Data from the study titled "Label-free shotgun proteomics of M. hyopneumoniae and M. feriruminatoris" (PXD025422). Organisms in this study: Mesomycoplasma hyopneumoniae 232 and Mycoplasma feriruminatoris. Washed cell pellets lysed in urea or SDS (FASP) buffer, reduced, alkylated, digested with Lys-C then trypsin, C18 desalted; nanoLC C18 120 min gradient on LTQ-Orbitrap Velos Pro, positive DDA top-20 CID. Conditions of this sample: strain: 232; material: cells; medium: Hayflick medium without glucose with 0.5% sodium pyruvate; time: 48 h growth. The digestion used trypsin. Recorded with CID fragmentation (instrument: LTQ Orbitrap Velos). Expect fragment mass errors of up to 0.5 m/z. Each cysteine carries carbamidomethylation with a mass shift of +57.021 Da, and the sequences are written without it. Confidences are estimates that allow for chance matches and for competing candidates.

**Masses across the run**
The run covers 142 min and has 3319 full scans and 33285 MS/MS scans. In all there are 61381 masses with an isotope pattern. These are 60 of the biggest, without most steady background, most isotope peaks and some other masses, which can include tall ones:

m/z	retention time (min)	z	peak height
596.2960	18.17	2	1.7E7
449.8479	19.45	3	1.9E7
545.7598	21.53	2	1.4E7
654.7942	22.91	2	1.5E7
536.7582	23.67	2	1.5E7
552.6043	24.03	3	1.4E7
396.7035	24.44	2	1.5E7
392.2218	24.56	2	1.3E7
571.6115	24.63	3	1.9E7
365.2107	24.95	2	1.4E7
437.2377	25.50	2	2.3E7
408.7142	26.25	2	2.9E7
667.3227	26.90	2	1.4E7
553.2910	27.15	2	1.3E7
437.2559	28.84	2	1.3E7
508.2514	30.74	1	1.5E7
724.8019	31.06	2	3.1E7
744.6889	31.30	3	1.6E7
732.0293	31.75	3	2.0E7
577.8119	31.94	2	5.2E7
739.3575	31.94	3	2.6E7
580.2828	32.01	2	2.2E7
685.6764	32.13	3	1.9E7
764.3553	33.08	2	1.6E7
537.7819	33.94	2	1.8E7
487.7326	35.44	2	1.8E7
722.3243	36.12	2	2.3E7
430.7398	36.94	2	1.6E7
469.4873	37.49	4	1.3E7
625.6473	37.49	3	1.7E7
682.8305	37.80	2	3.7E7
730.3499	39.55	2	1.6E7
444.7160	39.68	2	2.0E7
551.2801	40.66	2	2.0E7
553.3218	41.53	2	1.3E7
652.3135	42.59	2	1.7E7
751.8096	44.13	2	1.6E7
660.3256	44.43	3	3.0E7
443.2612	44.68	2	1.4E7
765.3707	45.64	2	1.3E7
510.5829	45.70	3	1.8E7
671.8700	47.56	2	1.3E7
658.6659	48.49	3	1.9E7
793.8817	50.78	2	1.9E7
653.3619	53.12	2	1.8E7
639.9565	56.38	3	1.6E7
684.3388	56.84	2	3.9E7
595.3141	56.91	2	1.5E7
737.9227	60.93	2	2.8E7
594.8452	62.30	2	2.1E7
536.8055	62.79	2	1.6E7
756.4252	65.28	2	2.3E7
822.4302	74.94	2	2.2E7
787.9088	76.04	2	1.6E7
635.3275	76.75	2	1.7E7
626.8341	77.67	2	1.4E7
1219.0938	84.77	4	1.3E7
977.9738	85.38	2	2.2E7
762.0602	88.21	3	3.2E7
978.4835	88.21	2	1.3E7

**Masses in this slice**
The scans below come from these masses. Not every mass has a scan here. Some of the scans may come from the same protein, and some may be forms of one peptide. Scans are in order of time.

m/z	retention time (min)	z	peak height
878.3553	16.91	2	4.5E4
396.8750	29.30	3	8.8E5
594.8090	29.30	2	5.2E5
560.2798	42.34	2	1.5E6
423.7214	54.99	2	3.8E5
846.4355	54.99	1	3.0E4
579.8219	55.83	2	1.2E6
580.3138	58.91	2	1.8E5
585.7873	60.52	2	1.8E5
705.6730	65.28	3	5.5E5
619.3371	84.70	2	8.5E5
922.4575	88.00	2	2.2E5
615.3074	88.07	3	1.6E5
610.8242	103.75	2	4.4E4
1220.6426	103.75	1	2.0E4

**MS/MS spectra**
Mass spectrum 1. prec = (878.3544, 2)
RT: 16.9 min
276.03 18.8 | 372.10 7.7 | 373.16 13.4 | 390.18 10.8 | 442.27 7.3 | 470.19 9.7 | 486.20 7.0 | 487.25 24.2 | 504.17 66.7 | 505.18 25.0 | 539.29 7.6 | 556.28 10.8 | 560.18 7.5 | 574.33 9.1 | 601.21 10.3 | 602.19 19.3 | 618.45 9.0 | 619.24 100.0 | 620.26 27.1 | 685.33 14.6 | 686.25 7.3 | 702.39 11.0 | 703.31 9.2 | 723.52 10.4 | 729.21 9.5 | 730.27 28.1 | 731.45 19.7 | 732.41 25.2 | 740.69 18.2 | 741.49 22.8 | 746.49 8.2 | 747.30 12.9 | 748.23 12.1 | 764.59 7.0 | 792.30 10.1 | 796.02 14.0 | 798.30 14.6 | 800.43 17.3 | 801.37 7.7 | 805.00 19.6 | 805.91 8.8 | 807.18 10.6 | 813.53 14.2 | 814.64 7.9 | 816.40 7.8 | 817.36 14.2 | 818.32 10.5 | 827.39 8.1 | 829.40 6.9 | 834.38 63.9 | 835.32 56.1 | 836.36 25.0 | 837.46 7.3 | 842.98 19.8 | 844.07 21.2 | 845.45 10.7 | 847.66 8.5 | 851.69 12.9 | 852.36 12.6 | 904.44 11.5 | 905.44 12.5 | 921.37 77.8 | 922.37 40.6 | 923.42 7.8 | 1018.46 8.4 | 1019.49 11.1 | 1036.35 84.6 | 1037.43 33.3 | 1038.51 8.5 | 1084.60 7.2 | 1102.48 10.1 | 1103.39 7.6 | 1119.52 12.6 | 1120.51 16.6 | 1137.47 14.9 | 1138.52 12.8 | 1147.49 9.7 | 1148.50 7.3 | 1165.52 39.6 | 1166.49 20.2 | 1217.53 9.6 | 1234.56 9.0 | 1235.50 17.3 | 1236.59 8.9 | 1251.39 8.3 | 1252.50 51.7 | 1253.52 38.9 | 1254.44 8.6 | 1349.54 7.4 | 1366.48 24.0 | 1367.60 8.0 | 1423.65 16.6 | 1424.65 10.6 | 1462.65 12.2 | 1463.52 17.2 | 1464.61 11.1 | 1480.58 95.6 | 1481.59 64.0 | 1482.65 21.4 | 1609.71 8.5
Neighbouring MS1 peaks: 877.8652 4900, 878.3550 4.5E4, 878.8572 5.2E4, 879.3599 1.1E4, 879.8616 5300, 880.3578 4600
Shortlist:
1. FQGGNSEDSSQNN[Deamidated]QDK, medium, 65%
2. FQGGNSEDSSQNNQ[Deamidated]DK, very low, 30%
Same sequence; the site is what is uncertain.
Identified fragments for the first candidate:
ion	m/z
y5	619.24
y14	1480.58
y9	1036.35
y8	921.37
b5	504.17
y14 isotope	1481.59
y7	834.38
y11	1252.50
y10	1165.52
y11 isotope	1253.52
y9 isotope	1037.43
y6-NH3	730.27
y5 isotope	620.26
y4	505.18
b5-NH3 or y4-H2O	487.25
y12 or b13	1366.48
y10 isotope	1166.49
y15++	805.00
y5-NH3	602.19
b2	276.03
y14-NH3	1463.52
y13	1423.65
b11	1137.47
b8-H2O or y7-NH3	817.36
b4-NH3 or y3-NH3	373.16
y6	747.30
b11 isotope	1138.52
y14-NH3 isotope	1464.61
b4 or y3	390.18
y13 isotope	1424.65
y5-H2O	601.21
b6-NH3 or y10-H2O++	574.33
b15	1609.71
b12	1251.39
y7-H2O	816.40
b4-H2O	372.10
b5-H2O	486.20

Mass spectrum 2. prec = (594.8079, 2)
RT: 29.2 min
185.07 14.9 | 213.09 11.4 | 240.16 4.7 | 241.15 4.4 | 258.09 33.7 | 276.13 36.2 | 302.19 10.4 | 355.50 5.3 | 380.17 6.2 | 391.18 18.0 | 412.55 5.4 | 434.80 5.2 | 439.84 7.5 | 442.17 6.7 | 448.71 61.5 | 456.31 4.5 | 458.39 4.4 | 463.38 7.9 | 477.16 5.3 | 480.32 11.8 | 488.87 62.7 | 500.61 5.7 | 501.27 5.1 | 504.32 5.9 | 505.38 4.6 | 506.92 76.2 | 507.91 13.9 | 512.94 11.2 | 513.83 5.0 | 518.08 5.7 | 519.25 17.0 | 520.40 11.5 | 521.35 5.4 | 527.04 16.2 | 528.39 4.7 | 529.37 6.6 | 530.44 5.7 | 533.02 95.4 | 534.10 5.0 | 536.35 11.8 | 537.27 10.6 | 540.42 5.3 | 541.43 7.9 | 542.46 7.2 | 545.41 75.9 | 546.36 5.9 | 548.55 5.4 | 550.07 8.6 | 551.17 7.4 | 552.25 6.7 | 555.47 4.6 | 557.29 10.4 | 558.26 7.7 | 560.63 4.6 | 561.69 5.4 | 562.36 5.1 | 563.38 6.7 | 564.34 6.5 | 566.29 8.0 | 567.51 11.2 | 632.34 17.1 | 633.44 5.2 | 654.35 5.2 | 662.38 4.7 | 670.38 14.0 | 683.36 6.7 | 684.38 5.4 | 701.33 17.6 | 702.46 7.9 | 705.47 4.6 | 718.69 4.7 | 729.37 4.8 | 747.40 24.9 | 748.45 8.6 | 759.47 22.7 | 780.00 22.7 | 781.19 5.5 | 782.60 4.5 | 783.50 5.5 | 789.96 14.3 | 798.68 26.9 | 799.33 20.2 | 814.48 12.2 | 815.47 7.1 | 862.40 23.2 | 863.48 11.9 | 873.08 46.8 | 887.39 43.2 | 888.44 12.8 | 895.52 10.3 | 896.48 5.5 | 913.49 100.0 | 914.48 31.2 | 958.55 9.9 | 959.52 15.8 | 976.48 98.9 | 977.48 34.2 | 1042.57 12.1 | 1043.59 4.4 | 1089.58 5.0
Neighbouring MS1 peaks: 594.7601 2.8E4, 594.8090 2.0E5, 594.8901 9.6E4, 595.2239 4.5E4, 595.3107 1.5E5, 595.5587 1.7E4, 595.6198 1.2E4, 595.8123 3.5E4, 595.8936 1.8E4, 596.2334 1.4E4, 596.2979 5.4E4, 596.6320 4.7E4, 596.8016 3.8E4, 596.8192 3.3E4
Shortlist:
1. VLNDDIKDEK, high, 99%
Identified fragments:
ion	m/z
b8	913.49
y8	976.48
y9++	545.41
y8++	488.87
y2	276.13
y8 isotope	977.48
b8 isotope	914.48
y6	747.40
y7	862.40
y3	391.18
y5	632.34
y4	519.25
a2	185.07
b6	670.38
b9	1042.57
y7 isotope	863.48
b2	213.09
b5	557.29
b8-H2O	895.52
y6 isotope	748.45
b4	442.17
y5 isotope	633.44
y4-H2O	501.27
y9	1089.58
y6-H2O	729.37
b9 isotope	1043.59

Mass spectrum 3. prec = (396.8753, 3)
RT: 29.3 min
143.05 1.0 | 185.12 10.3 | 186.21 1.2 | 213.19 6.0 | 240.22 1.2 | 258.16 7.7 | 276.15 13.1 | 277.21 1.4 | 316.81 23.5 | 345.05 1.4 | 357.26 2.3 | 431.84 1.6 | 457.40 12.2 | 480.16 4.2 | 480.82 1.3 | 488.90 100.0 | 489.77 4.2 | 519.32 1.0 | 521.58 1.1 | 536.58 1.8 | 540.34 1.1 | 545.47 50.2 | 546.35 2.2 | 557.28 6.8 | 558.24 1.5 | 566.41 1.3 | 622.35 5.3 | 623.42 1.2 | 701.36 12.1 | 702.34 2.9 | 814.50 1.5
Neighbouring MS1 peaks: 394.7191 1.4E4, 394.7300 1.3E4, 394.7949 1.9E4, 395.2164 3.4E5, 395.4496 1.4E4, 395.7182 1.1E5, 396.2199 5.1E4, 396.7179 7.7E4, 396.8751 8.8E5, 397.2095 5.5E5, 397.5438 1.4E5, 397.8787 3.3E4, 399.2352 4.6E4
Same neutral mass as scan 2, in a different charge state and at about the same time. Shared peaks include that scan's b2, b5, y2, y8++ and y9++.
Shortlist:
1. VLNDDIKDEK, high, 99%
Identified fragments:
ion	m/z
y8++	488.90
y9++	545.47
y5++	316.81
y2	276.15
b8++	457.40
a2	185.12
y2-H2O	258.16
b5	557.28
b2	213.19
b5 isotope	558.24

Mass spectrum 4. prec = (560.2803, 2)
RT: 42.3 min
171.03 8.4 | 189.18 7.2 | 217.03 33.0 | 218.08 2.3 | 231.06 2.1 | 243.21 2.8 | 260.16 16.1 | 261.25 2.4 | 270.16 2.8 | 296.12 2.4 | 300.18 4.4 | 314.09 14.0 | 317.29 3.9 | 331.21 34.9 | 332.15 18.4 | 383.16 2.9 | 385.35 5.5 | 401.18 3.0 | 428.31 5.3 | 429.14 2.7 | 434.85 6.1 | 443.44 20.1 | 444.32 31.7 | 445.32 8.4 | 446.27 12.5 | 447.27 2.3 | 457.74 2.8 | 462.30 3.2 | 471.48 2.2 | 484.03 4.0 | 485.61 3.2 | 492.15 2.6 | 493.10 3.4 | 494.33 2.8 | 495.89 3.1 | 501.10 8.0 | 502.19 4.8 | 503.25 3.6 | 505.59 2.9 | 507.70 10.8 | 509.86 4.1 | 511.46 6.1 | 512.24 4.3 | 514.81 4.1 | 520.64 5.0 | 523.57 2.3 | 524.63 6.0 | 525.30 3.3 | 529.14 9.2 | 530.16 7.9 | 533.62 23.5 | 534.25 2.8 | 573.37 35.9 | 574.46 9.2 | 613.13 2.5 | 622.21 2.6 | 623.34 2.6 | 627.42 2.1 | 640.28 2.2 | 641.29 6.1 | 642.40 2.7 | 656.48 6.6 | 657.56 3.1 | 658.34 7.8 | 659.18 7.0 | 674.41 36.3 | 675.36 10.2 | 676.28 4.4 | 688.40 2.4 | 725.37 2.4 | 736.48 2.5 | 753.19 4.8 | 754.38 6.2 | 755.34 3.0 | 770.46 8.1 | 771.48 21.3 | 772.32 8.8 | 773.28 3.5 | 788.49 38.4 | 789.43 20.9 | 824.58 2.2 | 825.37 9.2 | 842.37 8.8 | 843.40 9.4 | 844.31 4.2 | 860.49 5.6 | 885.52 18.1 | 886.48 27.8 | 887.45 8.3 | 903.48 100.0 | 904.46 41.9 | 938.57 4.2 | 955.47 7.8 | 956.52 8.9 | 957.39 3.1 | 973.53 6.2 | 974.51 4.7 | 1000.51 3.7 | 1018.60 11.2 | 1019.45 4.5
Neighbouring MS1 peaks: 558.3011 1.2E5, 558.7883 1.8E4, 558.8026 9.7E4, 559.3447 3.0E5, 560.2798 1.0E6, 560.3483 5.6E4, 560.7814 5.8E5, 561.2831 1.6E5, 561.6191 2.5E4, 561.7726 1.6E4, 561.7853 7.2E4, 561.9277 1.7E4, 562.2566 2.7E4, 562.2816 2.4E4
Shortlist:
1. TDDNTELALK, high, 99%
Identified fragments:
ion	m/z
y8	903.48
y8 isotope	904.46
y7	788.49
y6	674.41
y5	573.37
y3	331.21
b2	217.03
y4	444.32
y8-NH3	886.48
y7-NH3	771.48
y7 isotope	789.43
y8-H2O++	443.44
b3	332.15
y8-H2O	885.52
y2	260.16
b3-H2O	314.09
b4	446.27
y9	1018.60
y6 isotope	675.36
b8-NH3	843.40
y5 isotope	574.46
b5-H2O	529.14
b9-NH3	956.52
b8-H2O	842.37
y4 isotope	445.32
y8-NH3 isotope	887.45
y7-H2O	770.46
b9-H2O	955.47
a2	189.18
y6-H2O	656.48
b9	973.53
b8	860.49
b9 isotope	974.51
y9 isotope	1019.45
b6	676.28
b8-NH3 isotope	844.31
y9-H2O	1000.51
y6-H2O isotope	657.56
b9-NH3 isotope	957.39
y2-NH3	243.21
b4 isotope	447.27

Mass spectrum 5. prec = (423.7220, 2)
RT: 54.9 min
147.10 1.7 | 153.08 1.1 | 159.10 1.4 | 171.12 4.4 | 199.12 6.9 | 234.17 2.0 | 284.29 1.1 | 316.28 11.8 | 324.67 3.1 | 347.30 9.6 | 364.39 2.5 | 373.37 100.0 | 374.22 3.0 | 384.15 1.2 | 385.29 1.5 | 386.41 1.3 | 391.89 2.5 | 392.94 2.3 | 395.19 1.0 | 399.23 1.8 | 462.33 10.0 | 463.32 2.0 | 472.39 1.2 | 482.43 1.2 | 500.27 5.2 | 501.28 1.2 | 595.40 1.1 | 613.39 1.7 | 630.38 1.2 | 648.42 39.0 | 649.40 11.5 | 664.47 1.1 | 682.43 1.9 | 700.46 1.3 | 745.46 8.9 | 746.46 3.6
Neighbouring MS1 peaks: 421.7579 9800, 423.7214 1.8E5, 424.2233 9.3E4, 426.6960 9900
Shortlist:
1. TPWDLSK, high, 99%
Identified fragments:
ion	m/z
y6++	373.37
y5	648.42
y5 isotope	649.40
y4	462.33
y3	347.30
y6	745.46
b2	199.12
b4	500.27
a2	171.12
y6 isotope	746.46
y5++	324.67
y6-H2O++	364.39
y4 isotope	463.32
b4 isotope	501.28

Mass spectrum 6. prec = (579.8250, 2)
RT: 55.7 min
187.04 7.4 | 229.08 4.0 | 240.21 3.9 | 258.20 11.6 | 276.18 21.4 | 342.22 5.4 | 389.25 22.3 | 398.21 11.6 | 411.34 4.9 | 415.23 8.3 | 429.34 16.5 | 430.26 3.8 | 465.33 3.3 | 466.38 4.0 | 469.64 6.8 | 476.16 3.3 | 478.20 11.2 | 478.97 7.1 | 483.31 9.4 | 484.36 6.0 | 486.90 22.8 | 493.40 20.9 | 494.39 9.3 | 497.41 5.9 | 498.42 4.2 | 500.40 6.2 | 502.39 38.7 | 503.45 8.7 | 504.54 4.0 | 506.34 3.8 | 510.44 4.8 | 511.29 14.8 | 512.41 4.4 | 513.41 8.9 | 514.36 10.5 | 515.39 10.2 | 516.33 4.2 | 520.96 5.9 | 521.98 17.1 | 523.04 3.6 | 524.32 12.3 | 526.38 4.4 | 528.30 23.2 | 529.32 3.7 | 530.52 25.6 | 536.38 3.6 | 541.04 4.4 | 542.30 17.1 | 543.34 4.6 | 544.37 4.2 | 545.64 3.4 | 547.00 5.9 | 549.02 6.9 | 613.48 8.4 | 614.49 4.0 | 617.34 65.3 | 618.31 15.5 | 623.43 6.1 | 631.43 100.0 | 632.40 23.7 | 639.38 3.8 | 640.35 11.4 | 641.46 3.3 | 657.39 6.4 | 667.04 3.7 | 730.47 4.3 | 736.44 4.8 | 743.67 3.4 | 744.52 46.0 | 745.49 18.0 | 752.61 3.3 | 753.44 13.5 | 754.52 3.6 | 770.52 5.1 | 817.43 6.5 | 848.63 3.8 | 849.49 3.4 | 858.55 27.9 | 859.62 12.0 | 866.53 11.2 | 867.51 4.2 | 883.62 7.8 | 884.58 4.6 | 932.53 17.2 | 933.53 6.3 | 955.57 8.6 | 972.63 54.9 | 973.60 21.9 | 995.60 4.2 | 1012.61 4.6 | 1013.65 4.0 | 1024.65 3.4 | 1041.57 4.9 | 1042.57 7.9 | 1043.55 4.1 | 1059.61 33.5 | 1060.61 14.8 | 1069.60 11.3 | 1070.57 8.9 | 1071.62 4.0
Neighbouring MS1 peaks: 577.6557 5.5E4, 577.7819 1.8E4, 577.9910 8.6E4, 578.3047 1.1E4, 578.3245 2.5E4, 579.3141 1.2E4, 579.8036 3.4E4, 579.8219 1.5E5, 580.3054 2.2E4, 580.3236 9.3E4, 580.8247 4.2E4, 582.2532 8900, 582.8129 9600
Shortlist:
1. VSNNLELIEK, high, 99%
Identified fragments:
ion	m/z
y5	631.43
y8	972.63
y6	744.52
y4	502.39
y9	1059.61
y7	858.55
y9++	530.52
y5 isotope	632.40
b5	528.30
y8++	486.90
y3	389.25
y8 isotope	973.60
y2	276.18
y6 isotope	745.49
b5-NH3	511.29
y9 isotope	1060.61
b7-NH3	753.44
y7 isotope	859.62
y2-H2O	258.20
b4-NH3	398.21
b6-NH3	640.35
b8-NH3	866.53
y4 isotope	503.45
y8-NH3	955.57
b4	415.23
y9-NH3	1042.57
b8	883.62
b6	657.39
b7	770.52
y9-H2O	1041.57
b8 isotope	884.58
b9	1012.61
b5-NH3 isotope	512.41
b9-NH3	995.60
b8-NH3 isotope	867.51
y9-NH3 isotope	1043.55
b6-H2O	639.38
b5 isotope	529.32
b7-NH3 isotope	754.52
b6-NH3 isotope	641.46

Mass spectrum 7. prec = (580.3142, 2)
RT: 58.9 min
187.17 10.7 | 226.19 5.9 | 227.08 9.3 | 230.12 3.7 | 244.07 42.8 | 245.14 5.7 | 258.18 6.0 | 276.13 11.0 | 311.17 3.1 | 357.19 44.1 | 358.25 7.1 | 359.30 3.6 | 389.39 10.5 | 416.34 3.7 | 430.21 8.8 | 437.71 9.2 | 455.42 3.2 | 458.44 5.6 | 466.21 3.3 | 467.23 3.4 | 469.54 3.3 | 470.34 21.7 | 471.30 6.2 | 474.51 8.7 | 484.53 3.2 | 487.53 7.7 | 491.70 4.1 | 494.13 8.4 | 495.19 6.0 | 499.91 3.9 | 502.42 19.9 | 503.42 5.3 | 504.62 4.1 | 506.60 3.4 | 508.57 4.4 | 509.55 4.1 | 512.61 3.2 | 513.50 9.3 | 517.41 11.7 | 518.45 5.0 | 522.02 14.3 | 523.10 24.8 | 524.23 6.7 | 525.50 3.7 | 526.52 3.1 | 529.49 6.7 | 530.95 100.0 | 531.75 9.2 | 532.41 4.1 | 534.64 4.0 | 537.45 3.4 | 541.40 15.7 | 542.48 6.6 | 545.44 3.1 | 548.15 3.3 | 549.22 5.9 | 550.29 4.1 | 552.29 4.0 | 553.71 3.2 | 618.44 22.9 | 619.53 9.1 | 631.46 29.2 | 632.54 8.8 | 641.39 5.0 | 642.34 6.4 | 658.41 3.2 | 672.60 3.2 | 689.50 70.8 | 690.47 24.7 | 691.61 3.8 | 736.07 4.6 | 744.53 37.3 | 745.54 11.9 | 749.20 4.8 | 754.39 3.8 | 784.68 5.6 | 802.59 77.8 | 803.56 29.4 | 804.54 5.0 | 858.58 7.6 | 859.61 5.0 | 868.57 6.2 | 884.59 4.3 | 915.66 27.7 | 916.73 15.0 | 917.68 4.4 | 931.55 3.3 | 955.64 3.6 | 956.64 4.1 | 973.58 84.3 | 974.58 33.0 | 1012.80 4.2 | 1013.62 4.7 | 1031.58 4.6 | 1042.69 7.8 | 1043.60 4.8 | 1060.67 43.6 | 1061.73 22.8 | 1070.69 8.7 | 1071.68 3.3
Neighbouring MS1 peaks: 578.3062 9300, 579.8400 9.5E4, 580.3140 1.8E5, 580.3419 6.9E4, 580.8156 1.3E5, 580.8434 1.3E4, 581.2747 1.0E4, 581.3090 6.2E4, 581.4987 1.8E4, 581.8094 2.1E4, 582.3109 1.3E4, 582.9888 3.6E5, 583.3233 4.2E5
Compared with scan 6, the neutral mass is about 0.98 Da heavier. Shared peaks include that scan's y2, y3, y4, y5, y6 and y9++.
Shortlist:
1. VSNN[Deamidated]LELIEK, low, 55%
2. VSN[Deamidated]NLELIEK, low, 45%
Same sequence; the site is what is uncertain.
Identified fragments for the first candidate:
ion	m/z
y9++	530.95
y8	973.58
y9	1060.67
y6	744.53
y8 isotope	974.58
y5	631.46
y9 isotope	1061.73
y4	502.42
y9-H2O++	522.02
y6 isotope	745.54
y2	276.13
b2	187.17
y3	389.39
y5 isotope	632.54
y9-H2O	1042.69
y2-H2O	258.18
y4 isotope	503.42
b6-NH3	641.39
b9	1013.62
b8	884.59
b7-NH3	754.39
b4	416.34
y8-H2O	955.64
b6	658.41

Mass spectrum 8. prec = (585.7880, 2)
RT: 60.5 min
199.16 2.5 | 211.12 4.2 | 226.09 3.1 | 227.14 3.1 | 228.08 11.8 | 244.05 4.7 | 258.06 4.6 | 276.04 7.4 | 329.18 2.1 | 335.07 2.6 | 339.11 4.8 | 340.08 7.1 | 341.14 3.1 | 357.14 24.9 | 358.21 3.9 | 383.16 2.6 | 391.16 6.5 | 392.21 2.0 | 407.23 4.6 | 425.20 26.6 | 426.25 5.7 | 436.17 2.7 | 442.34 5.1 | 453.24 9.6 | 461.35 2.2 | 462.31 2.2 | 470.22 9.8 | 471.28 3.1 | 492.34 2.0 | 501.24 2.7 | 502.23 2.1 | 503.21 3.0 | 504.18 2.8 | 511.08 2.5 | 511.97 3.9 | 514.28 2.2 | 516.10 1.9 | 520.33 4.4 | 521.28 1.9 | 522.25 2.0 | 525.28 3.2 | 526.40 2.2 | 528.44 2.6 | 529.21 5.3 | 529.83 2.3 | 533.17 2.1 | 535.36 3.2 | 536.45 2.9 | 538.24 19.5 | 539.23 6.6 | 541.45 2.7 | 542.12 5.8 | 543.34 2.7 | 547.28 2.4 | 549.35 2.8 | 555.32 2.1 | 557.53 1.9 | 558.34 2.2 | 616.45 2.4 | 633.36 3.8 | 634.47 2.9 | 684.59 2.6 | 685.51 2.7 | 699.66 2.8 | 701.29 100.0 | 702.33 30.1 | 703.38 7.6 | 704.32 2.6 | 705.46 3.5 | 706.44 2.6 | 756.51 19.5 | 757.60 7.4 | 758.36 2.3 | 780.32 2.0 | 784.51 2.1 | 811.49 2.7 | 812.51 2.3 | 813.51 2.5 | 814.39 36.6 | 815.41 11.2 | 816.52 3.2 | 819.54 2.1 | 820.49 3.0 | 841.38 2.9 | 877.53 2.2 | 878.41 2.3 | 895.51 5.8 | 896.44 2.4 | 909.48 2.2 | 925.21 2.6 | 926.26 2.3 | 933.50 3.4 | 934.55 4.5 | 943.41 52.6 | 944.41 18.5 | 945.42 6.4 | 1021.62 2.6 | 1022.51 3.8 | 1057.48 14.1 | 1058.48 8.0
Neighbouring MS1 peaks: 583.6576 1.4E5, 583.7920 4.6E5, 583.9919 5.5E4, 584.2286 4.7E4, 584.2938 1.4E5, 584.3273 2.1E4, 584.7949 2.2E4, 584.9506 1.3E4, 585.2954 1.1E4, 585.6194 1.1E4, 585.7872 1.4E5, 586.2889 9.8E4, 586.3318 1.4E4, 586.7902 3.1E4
Shortlist:
1. INEIYFDEK, high, 99%
Identified fragments:
ion	m/z
y5	701.29
y7	943.41
y6	814.39
y5 isotope	702.33
b3	357.14
y4	538.24
y7 isotope	944.41
y8	1057.48
b2	228.08
y6 isotope	815.41
b4	470.22
b4-NH3	453.24
y8 isotope	1058.48
y2	276.04
b3-NH3	340.08
y4 isotope	539.23
y3	391.16
b3-H2O	339.11
b2-NH3	211.12
b3 isotope	358.21
b5	633.36
b4 isotope	471.28
b7-NH3	878.41
a3	329.18
b6	780.32
y3 isotope	392.21

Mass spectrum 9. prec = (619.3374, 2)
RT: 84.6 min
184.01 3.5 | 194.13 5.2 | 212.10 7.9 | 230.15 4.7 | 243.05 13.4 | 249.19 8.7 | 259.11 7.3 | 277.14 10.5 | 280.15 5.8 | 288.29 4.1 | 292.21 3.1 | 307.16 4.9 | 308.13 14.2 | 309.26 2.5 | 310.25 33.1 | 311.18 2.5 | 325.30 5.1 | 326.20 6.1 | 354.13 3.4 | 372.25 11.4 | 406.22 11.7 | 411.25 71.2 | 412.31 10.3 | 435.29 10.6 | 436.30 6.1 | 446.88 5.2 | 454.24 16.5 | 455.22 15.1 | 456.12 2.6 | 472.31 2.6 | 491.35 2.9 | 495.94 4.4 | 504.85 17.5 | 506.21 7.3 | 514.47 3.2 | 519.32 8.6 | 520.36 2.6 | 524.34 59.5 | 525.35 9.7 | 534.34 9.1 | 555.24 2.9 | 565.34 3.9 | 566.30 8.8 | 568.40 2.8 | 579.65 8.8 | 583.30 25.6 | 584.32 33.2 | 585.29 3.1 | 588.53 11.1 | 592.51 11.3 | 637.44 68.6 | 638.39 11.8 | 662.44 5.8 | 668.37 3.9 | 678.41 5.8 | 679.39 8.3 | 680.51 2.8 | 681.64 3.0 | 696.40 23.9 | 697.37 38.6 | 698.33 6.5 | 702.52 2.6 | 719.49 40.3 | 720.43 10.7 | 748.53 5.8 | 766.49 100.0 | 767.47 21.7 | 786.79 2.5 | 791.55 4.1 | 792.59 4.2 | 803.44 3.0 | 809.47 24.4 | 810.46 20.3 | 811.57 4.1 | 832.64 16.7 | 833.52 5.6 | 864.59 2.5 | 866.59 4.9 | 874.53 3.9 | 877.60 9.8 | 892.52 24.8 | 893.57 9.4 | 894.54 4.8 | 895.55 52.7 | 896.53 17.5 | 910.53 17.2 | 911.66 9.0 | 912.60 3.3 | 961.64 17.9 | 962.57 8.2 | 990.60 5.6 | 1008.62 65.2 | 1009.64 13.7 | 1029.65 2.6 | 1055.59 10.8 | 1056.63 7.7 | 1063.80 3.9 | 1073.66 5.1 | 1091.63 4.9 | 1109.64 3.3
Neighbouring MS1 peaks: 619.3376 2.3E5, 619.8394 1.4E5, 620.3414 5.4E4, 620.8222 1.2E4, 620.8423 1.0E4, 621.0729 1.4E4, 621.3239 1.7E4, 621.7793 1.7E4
Shortlist:
1. QTLEELLTYK, high, 99%
Identified fragments:
ion	m/z
y6	766.49
y3	411.25
y5	637.44
y8	1008.62
y4	524.34
y7	895.55
b6-NH3	697.37
b5-NH3	584.32
y2	310.25
b5-H2O	583.30
b7-H2O	809.47
b6-H2O	696.40
y6 isotope	767.47
y8++	504.85
y7 isotope	896.53
b8-H2O	910.53
b4-H2O	454.24
y8 isotope	1009.64
y5 isotope	638.39
y3 isotope	412.31
y4 isotope	525.35
b8-H2O isotope	911.66
b2-H2O	212.10
b6-NH3 isotope	698.33
b3-NH3	326.20
y6-H2O	748.53
y8-H2O	990.60
b9-H2O	1073.66
b3-H2O	325.30
b2	230.15
y9	1109.64
b5-NH3 isotope	585.29
y2-H2O	292.21
b4	472.31

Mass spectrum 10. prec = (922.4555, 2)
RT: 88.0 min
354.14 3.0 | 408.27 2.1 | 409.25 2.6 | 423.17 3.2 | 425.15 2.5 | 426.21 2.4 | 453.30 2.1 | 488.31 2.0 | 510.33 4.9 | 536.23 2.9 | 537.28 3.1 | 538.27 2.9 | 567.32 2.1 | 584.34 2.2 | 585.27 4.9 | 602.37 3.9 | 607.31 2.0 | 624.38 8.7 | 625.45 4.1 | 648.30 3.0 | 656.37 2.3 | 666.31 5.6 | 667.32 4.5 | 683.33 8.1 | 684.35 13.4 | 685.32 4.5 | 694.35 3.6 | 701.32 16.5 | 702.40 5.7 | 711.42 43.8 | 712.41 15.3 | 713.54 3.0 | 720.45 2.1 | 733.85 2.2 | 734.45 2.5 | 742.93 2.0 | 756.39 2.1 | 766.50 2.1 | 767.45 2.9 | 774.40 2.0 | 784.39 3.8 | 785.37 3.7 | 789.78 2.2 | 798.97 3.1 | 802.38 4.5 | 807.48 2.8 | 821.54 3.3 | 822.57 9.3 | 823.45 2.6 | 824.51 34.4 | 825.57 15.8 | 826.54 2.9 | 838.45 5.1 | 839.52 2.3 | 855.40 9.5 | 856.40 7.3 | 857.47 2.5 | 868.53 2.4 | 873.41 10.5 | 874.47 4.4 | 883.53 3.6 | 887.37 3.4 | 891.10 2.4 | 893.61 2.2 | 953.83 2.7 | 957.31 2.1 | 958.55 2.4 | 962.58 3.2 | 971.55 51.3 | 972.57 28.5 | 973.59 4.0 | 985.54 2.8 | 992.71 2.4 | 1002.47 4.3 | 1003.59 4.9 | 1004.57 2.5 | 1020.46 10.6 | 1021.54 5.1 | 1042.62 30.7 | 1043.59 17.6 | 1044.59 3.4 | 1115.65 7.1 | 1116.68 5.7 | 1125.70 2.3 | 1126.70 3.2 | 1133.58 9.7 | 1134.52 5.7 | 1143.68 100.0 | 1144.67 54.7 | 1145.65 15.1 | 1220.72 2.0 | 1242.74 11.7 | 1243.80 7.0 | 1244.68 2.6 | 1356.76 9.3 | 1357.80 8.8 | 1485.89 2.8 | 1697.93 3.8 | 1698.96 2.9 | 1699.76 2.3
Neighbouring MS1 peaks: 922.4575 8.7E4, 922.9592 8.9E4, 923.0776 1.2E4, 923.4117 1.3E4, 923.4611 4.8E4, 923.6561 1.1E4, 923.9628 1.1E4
Shortlist:
1. TEEQNVTAFLSNSYIK, high, 99%
Identified fragments:
ion	m/z
y10	1143.68
y10 isotope	1144.67
y8	971.55
y6	711.42
y7	824.51
y9	1042.62
y8 isotope	972.57
y9 isotope	1043.59
b6	701.32
y7 isotope	825.57
y6 isotope	712.41
b6-NH3	684.35
y11	1242.74
b9	1020.46
b8	873.41
b10	1133.58
b8-H2O	855.40
y12	1356.76
y12 isotope	1357.80
y5	624.38
b6-H2O	683.33
b10-H2O	1115.65
y11 isotope	1243.80
b6 isotope	702.40
b10 isotope	1134.52
b9 isotope	1021.54
b5-NH3	585.27
y4	510.33
b7	802.38
b6-NH3 isotope	685.32
b8 isotope	874.47
b9-H2O	1002.47
y5 isotope	625.45
b5	602.37
b7-H2O	784.39
b15	1697.93
y6-NH3	694.35
y10-NH3	1126.70
b15 isotope	1698.96
y10-H2O	1125.70
b5-H2O	584.34
a7	774.40
y5-NH3	607.31
b11	1220.72
y13++	742.93
b4	488.31

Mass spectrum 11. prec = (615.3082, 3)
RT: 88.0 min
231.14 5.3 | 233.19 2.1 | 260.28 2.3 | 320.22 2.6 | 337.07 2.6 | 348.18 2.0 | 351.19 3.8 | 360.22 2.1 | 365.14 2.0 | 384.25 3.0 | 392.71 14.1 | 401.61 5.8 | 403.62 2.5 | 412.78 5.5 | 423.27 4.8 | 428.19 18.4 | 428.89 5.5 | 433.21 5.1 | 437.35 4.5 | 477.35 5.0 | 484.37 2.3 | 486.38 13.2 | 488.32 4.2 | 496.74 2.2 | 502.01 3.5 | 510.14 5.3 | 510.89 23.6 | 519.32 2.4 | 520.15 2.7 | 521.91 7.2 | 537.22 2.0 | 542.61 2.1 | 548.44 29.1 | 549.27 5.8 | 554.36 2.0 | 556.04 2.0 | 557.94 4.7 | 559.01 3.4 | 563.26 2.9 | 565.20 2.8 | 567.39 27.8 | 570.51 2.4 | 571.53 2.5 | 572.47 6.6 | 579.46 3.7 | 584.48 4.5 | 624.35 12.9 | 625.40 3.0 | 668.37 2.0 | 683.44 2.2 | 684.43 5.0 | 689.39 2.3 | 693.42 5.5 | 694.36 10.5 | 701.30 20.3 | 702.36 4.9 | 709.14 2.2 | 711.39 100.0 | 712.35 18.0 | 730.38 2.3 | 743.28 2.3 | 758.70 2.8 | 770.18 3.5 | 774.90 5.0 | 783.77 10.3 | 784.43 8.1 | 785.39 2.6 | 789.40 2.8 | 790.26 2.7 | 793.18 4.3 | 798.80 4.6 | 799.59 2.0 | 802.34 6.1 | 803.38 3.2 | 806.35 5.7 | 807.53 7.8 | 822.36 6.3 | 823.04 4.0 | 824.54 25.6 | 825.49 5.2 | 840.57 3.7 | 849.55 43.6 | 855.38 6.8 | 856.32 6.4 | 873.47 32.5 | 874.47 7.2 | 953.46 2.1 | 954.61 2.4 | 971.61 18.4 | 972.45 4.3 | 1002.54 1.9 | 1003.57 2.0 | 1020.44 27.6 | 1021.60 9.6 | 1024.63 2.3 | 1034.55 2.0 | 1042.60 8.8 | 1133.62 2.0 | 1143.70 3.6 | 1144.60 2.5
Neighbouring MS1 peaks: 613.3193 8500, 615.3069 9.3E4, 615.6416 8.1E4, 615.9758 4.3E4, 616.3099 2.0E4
The same neutral mass as scan 10, at another charge and at about the same time. The peaks in common include scan 10's b9, b10, y5, y6, y7, y8, y9 and y10.
Shortlist:
1. TEEQNVTAFLSNSYIK, high, 99%
Identified fragments:
ion	m/z
y6	711.39
b15++	849.55
b8	873.47
b10++	567.39
b9	1020.44
y7	824.54
b9++	510.89
b6	701.30
b8-H2O++	428.19
y8	971.61
y6 isotope	712.35
y8++	486.38
y5	624.35
y6-NH3	694.36
b9 isotope	1021.60
y9	1042.60
b8 isotope	874.47
b7	802.34
y6-H2O	693.42
b2	231.14
y7 isotope	825.49
y3	423.27
y8 isotope	972.45
b4	488.32
y10	1143.70
b7 isotope	803.38
y5 isotope	625.40
y10 isotope	1144.60
y2	260.28
b3	360.22
b10	1133.62

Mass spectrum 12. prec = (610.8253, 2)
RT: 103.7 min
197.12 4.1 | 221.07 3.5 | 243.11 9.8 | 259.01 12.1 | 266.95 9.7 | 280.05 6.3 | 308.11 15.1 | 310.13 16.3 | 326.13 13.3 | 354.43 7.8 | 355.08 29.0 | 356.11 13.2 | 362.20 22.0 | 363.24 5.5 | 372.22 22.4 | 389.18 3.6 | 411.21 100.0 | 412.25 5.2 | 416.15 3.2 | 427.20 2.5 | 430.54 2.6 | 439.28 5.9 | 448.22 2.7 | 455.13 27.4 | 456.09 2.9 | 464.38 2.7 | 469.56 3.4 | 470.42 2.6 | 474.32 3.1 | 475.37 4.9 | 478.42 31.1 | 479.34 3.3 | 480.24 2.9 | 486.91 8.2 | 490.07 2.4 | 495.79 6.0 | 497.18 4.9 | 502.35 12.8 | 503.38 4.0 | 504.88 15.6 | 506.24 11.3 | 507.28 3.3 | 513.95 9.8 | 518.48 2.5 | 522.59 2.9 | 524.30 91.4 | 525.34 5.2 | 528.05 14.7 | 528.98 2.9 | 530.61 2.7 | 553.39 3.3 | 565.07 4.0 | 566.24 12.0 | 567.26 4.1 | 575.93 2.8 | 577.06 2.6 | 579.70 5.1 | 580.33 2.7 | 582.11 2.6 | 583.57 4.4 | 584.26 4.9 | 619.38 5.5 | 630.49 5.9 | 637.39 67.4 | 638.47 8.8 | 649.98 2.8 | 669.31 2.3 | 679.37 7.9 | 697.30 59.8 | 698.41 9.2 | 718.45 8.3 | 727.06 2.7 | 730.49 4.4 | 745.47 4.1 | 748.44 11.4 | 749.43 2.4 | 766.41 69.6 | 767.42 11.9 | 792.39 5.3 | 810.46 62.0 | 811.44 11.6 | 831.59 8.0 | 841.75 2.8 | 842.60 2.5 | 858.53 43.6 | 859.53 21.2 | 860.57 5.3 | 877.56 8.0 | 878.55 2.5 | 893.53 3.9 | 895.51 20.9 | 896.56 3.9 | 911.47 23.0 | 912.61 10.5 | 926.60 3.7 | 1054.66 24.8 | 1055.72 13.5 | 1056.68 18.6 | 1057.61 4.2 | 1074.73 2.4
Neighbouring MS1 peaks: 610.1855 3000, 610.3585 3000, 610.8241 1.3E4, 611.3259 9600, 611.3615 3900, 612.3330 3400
Relative to scan 9, the neutral mass is about 17.02 Da lighter. The peaks in common include that scan's y2, y3, y4, y5, y6, y7 and y8++. Shifted by that mass: scan 9's b4 to 455.13.
Shortlist:
1. [Gln->pyro-Glu]-QTLEELLTYK, high, 99%
Identified fragments:
ion	m/z
y3	411.21
y4	524.30
y6	766.41
y5	637.39
b7	810.46
b6	697.30
b4	455.13
b8	911.47
y7	895.51
y2	310.13
y8++	504.88
b3-H2O	308.11
b3	326.13
b5-H2O	566.24
y6 isotope	767.42
b7 isotope	811.44
y6-H2O	748.44
y4-H2O	506.24
b8 isotope	912.61
b6 isotope	698.41
y5 isotope	638.47
b6-H2O	679.37
y5-H2O	619.38
b7-H2O	792.39
y4 isotope	525.34
y3 isotope	412.25
b5	584.26
b8-H2O	893.53
y7 isotope	896.56
b4 isotope	456.09
a4	427.20
a6	669.31

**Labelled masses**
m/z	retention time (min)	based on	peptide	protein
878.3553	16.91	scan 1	FQGGNSEDSSQNN[Deamidated]QDK (site uncertain)	mhp363
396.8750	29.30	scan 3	VLNDDIKDEK	mhp363
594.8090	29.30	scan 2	VLNDDIKDEK	mhp363
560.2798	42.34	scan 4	TDDNTELALK	mhp363
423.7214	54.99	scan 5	TPWDLSK	mhp363
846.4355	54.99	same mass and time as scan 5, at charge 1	TPWDLSK	mhp363
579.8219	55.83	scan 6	VSNNLELIEK	mhp363
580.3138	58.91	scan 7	VSNN[Deamidated]LELIEK (site uncertain)	mhp363
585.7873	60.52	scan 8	INEIYFDEK	mhp363
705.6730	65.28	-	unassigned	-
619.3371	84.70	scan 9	QTLEELLTYK	mhp363
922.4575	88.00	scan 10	TEEQNVTAFLSNSYIK	mhp363
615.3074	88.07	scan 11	TEEQNVTAFLSNSYIK	mhp363
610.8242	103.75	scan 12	[Gln->pyro-Glu]-QTLEELLTYK	mhp363
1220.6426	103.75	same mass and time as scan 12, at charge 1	[Gln->pyro-Glu]-QTLEELLTYK	mhp363

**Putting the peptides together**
- Scans 1, 2, 3, 4, 5, 6, 7, 8, 9, 10, 11 and 12: 8 peptides of Membrane protein P80 (mhp363, Q600U1, Mesomycoplasma hyopneumoniae). These scans cover residues 235-244, 279-294, 303-311, 339-355 and 359-394 of its 701 residues.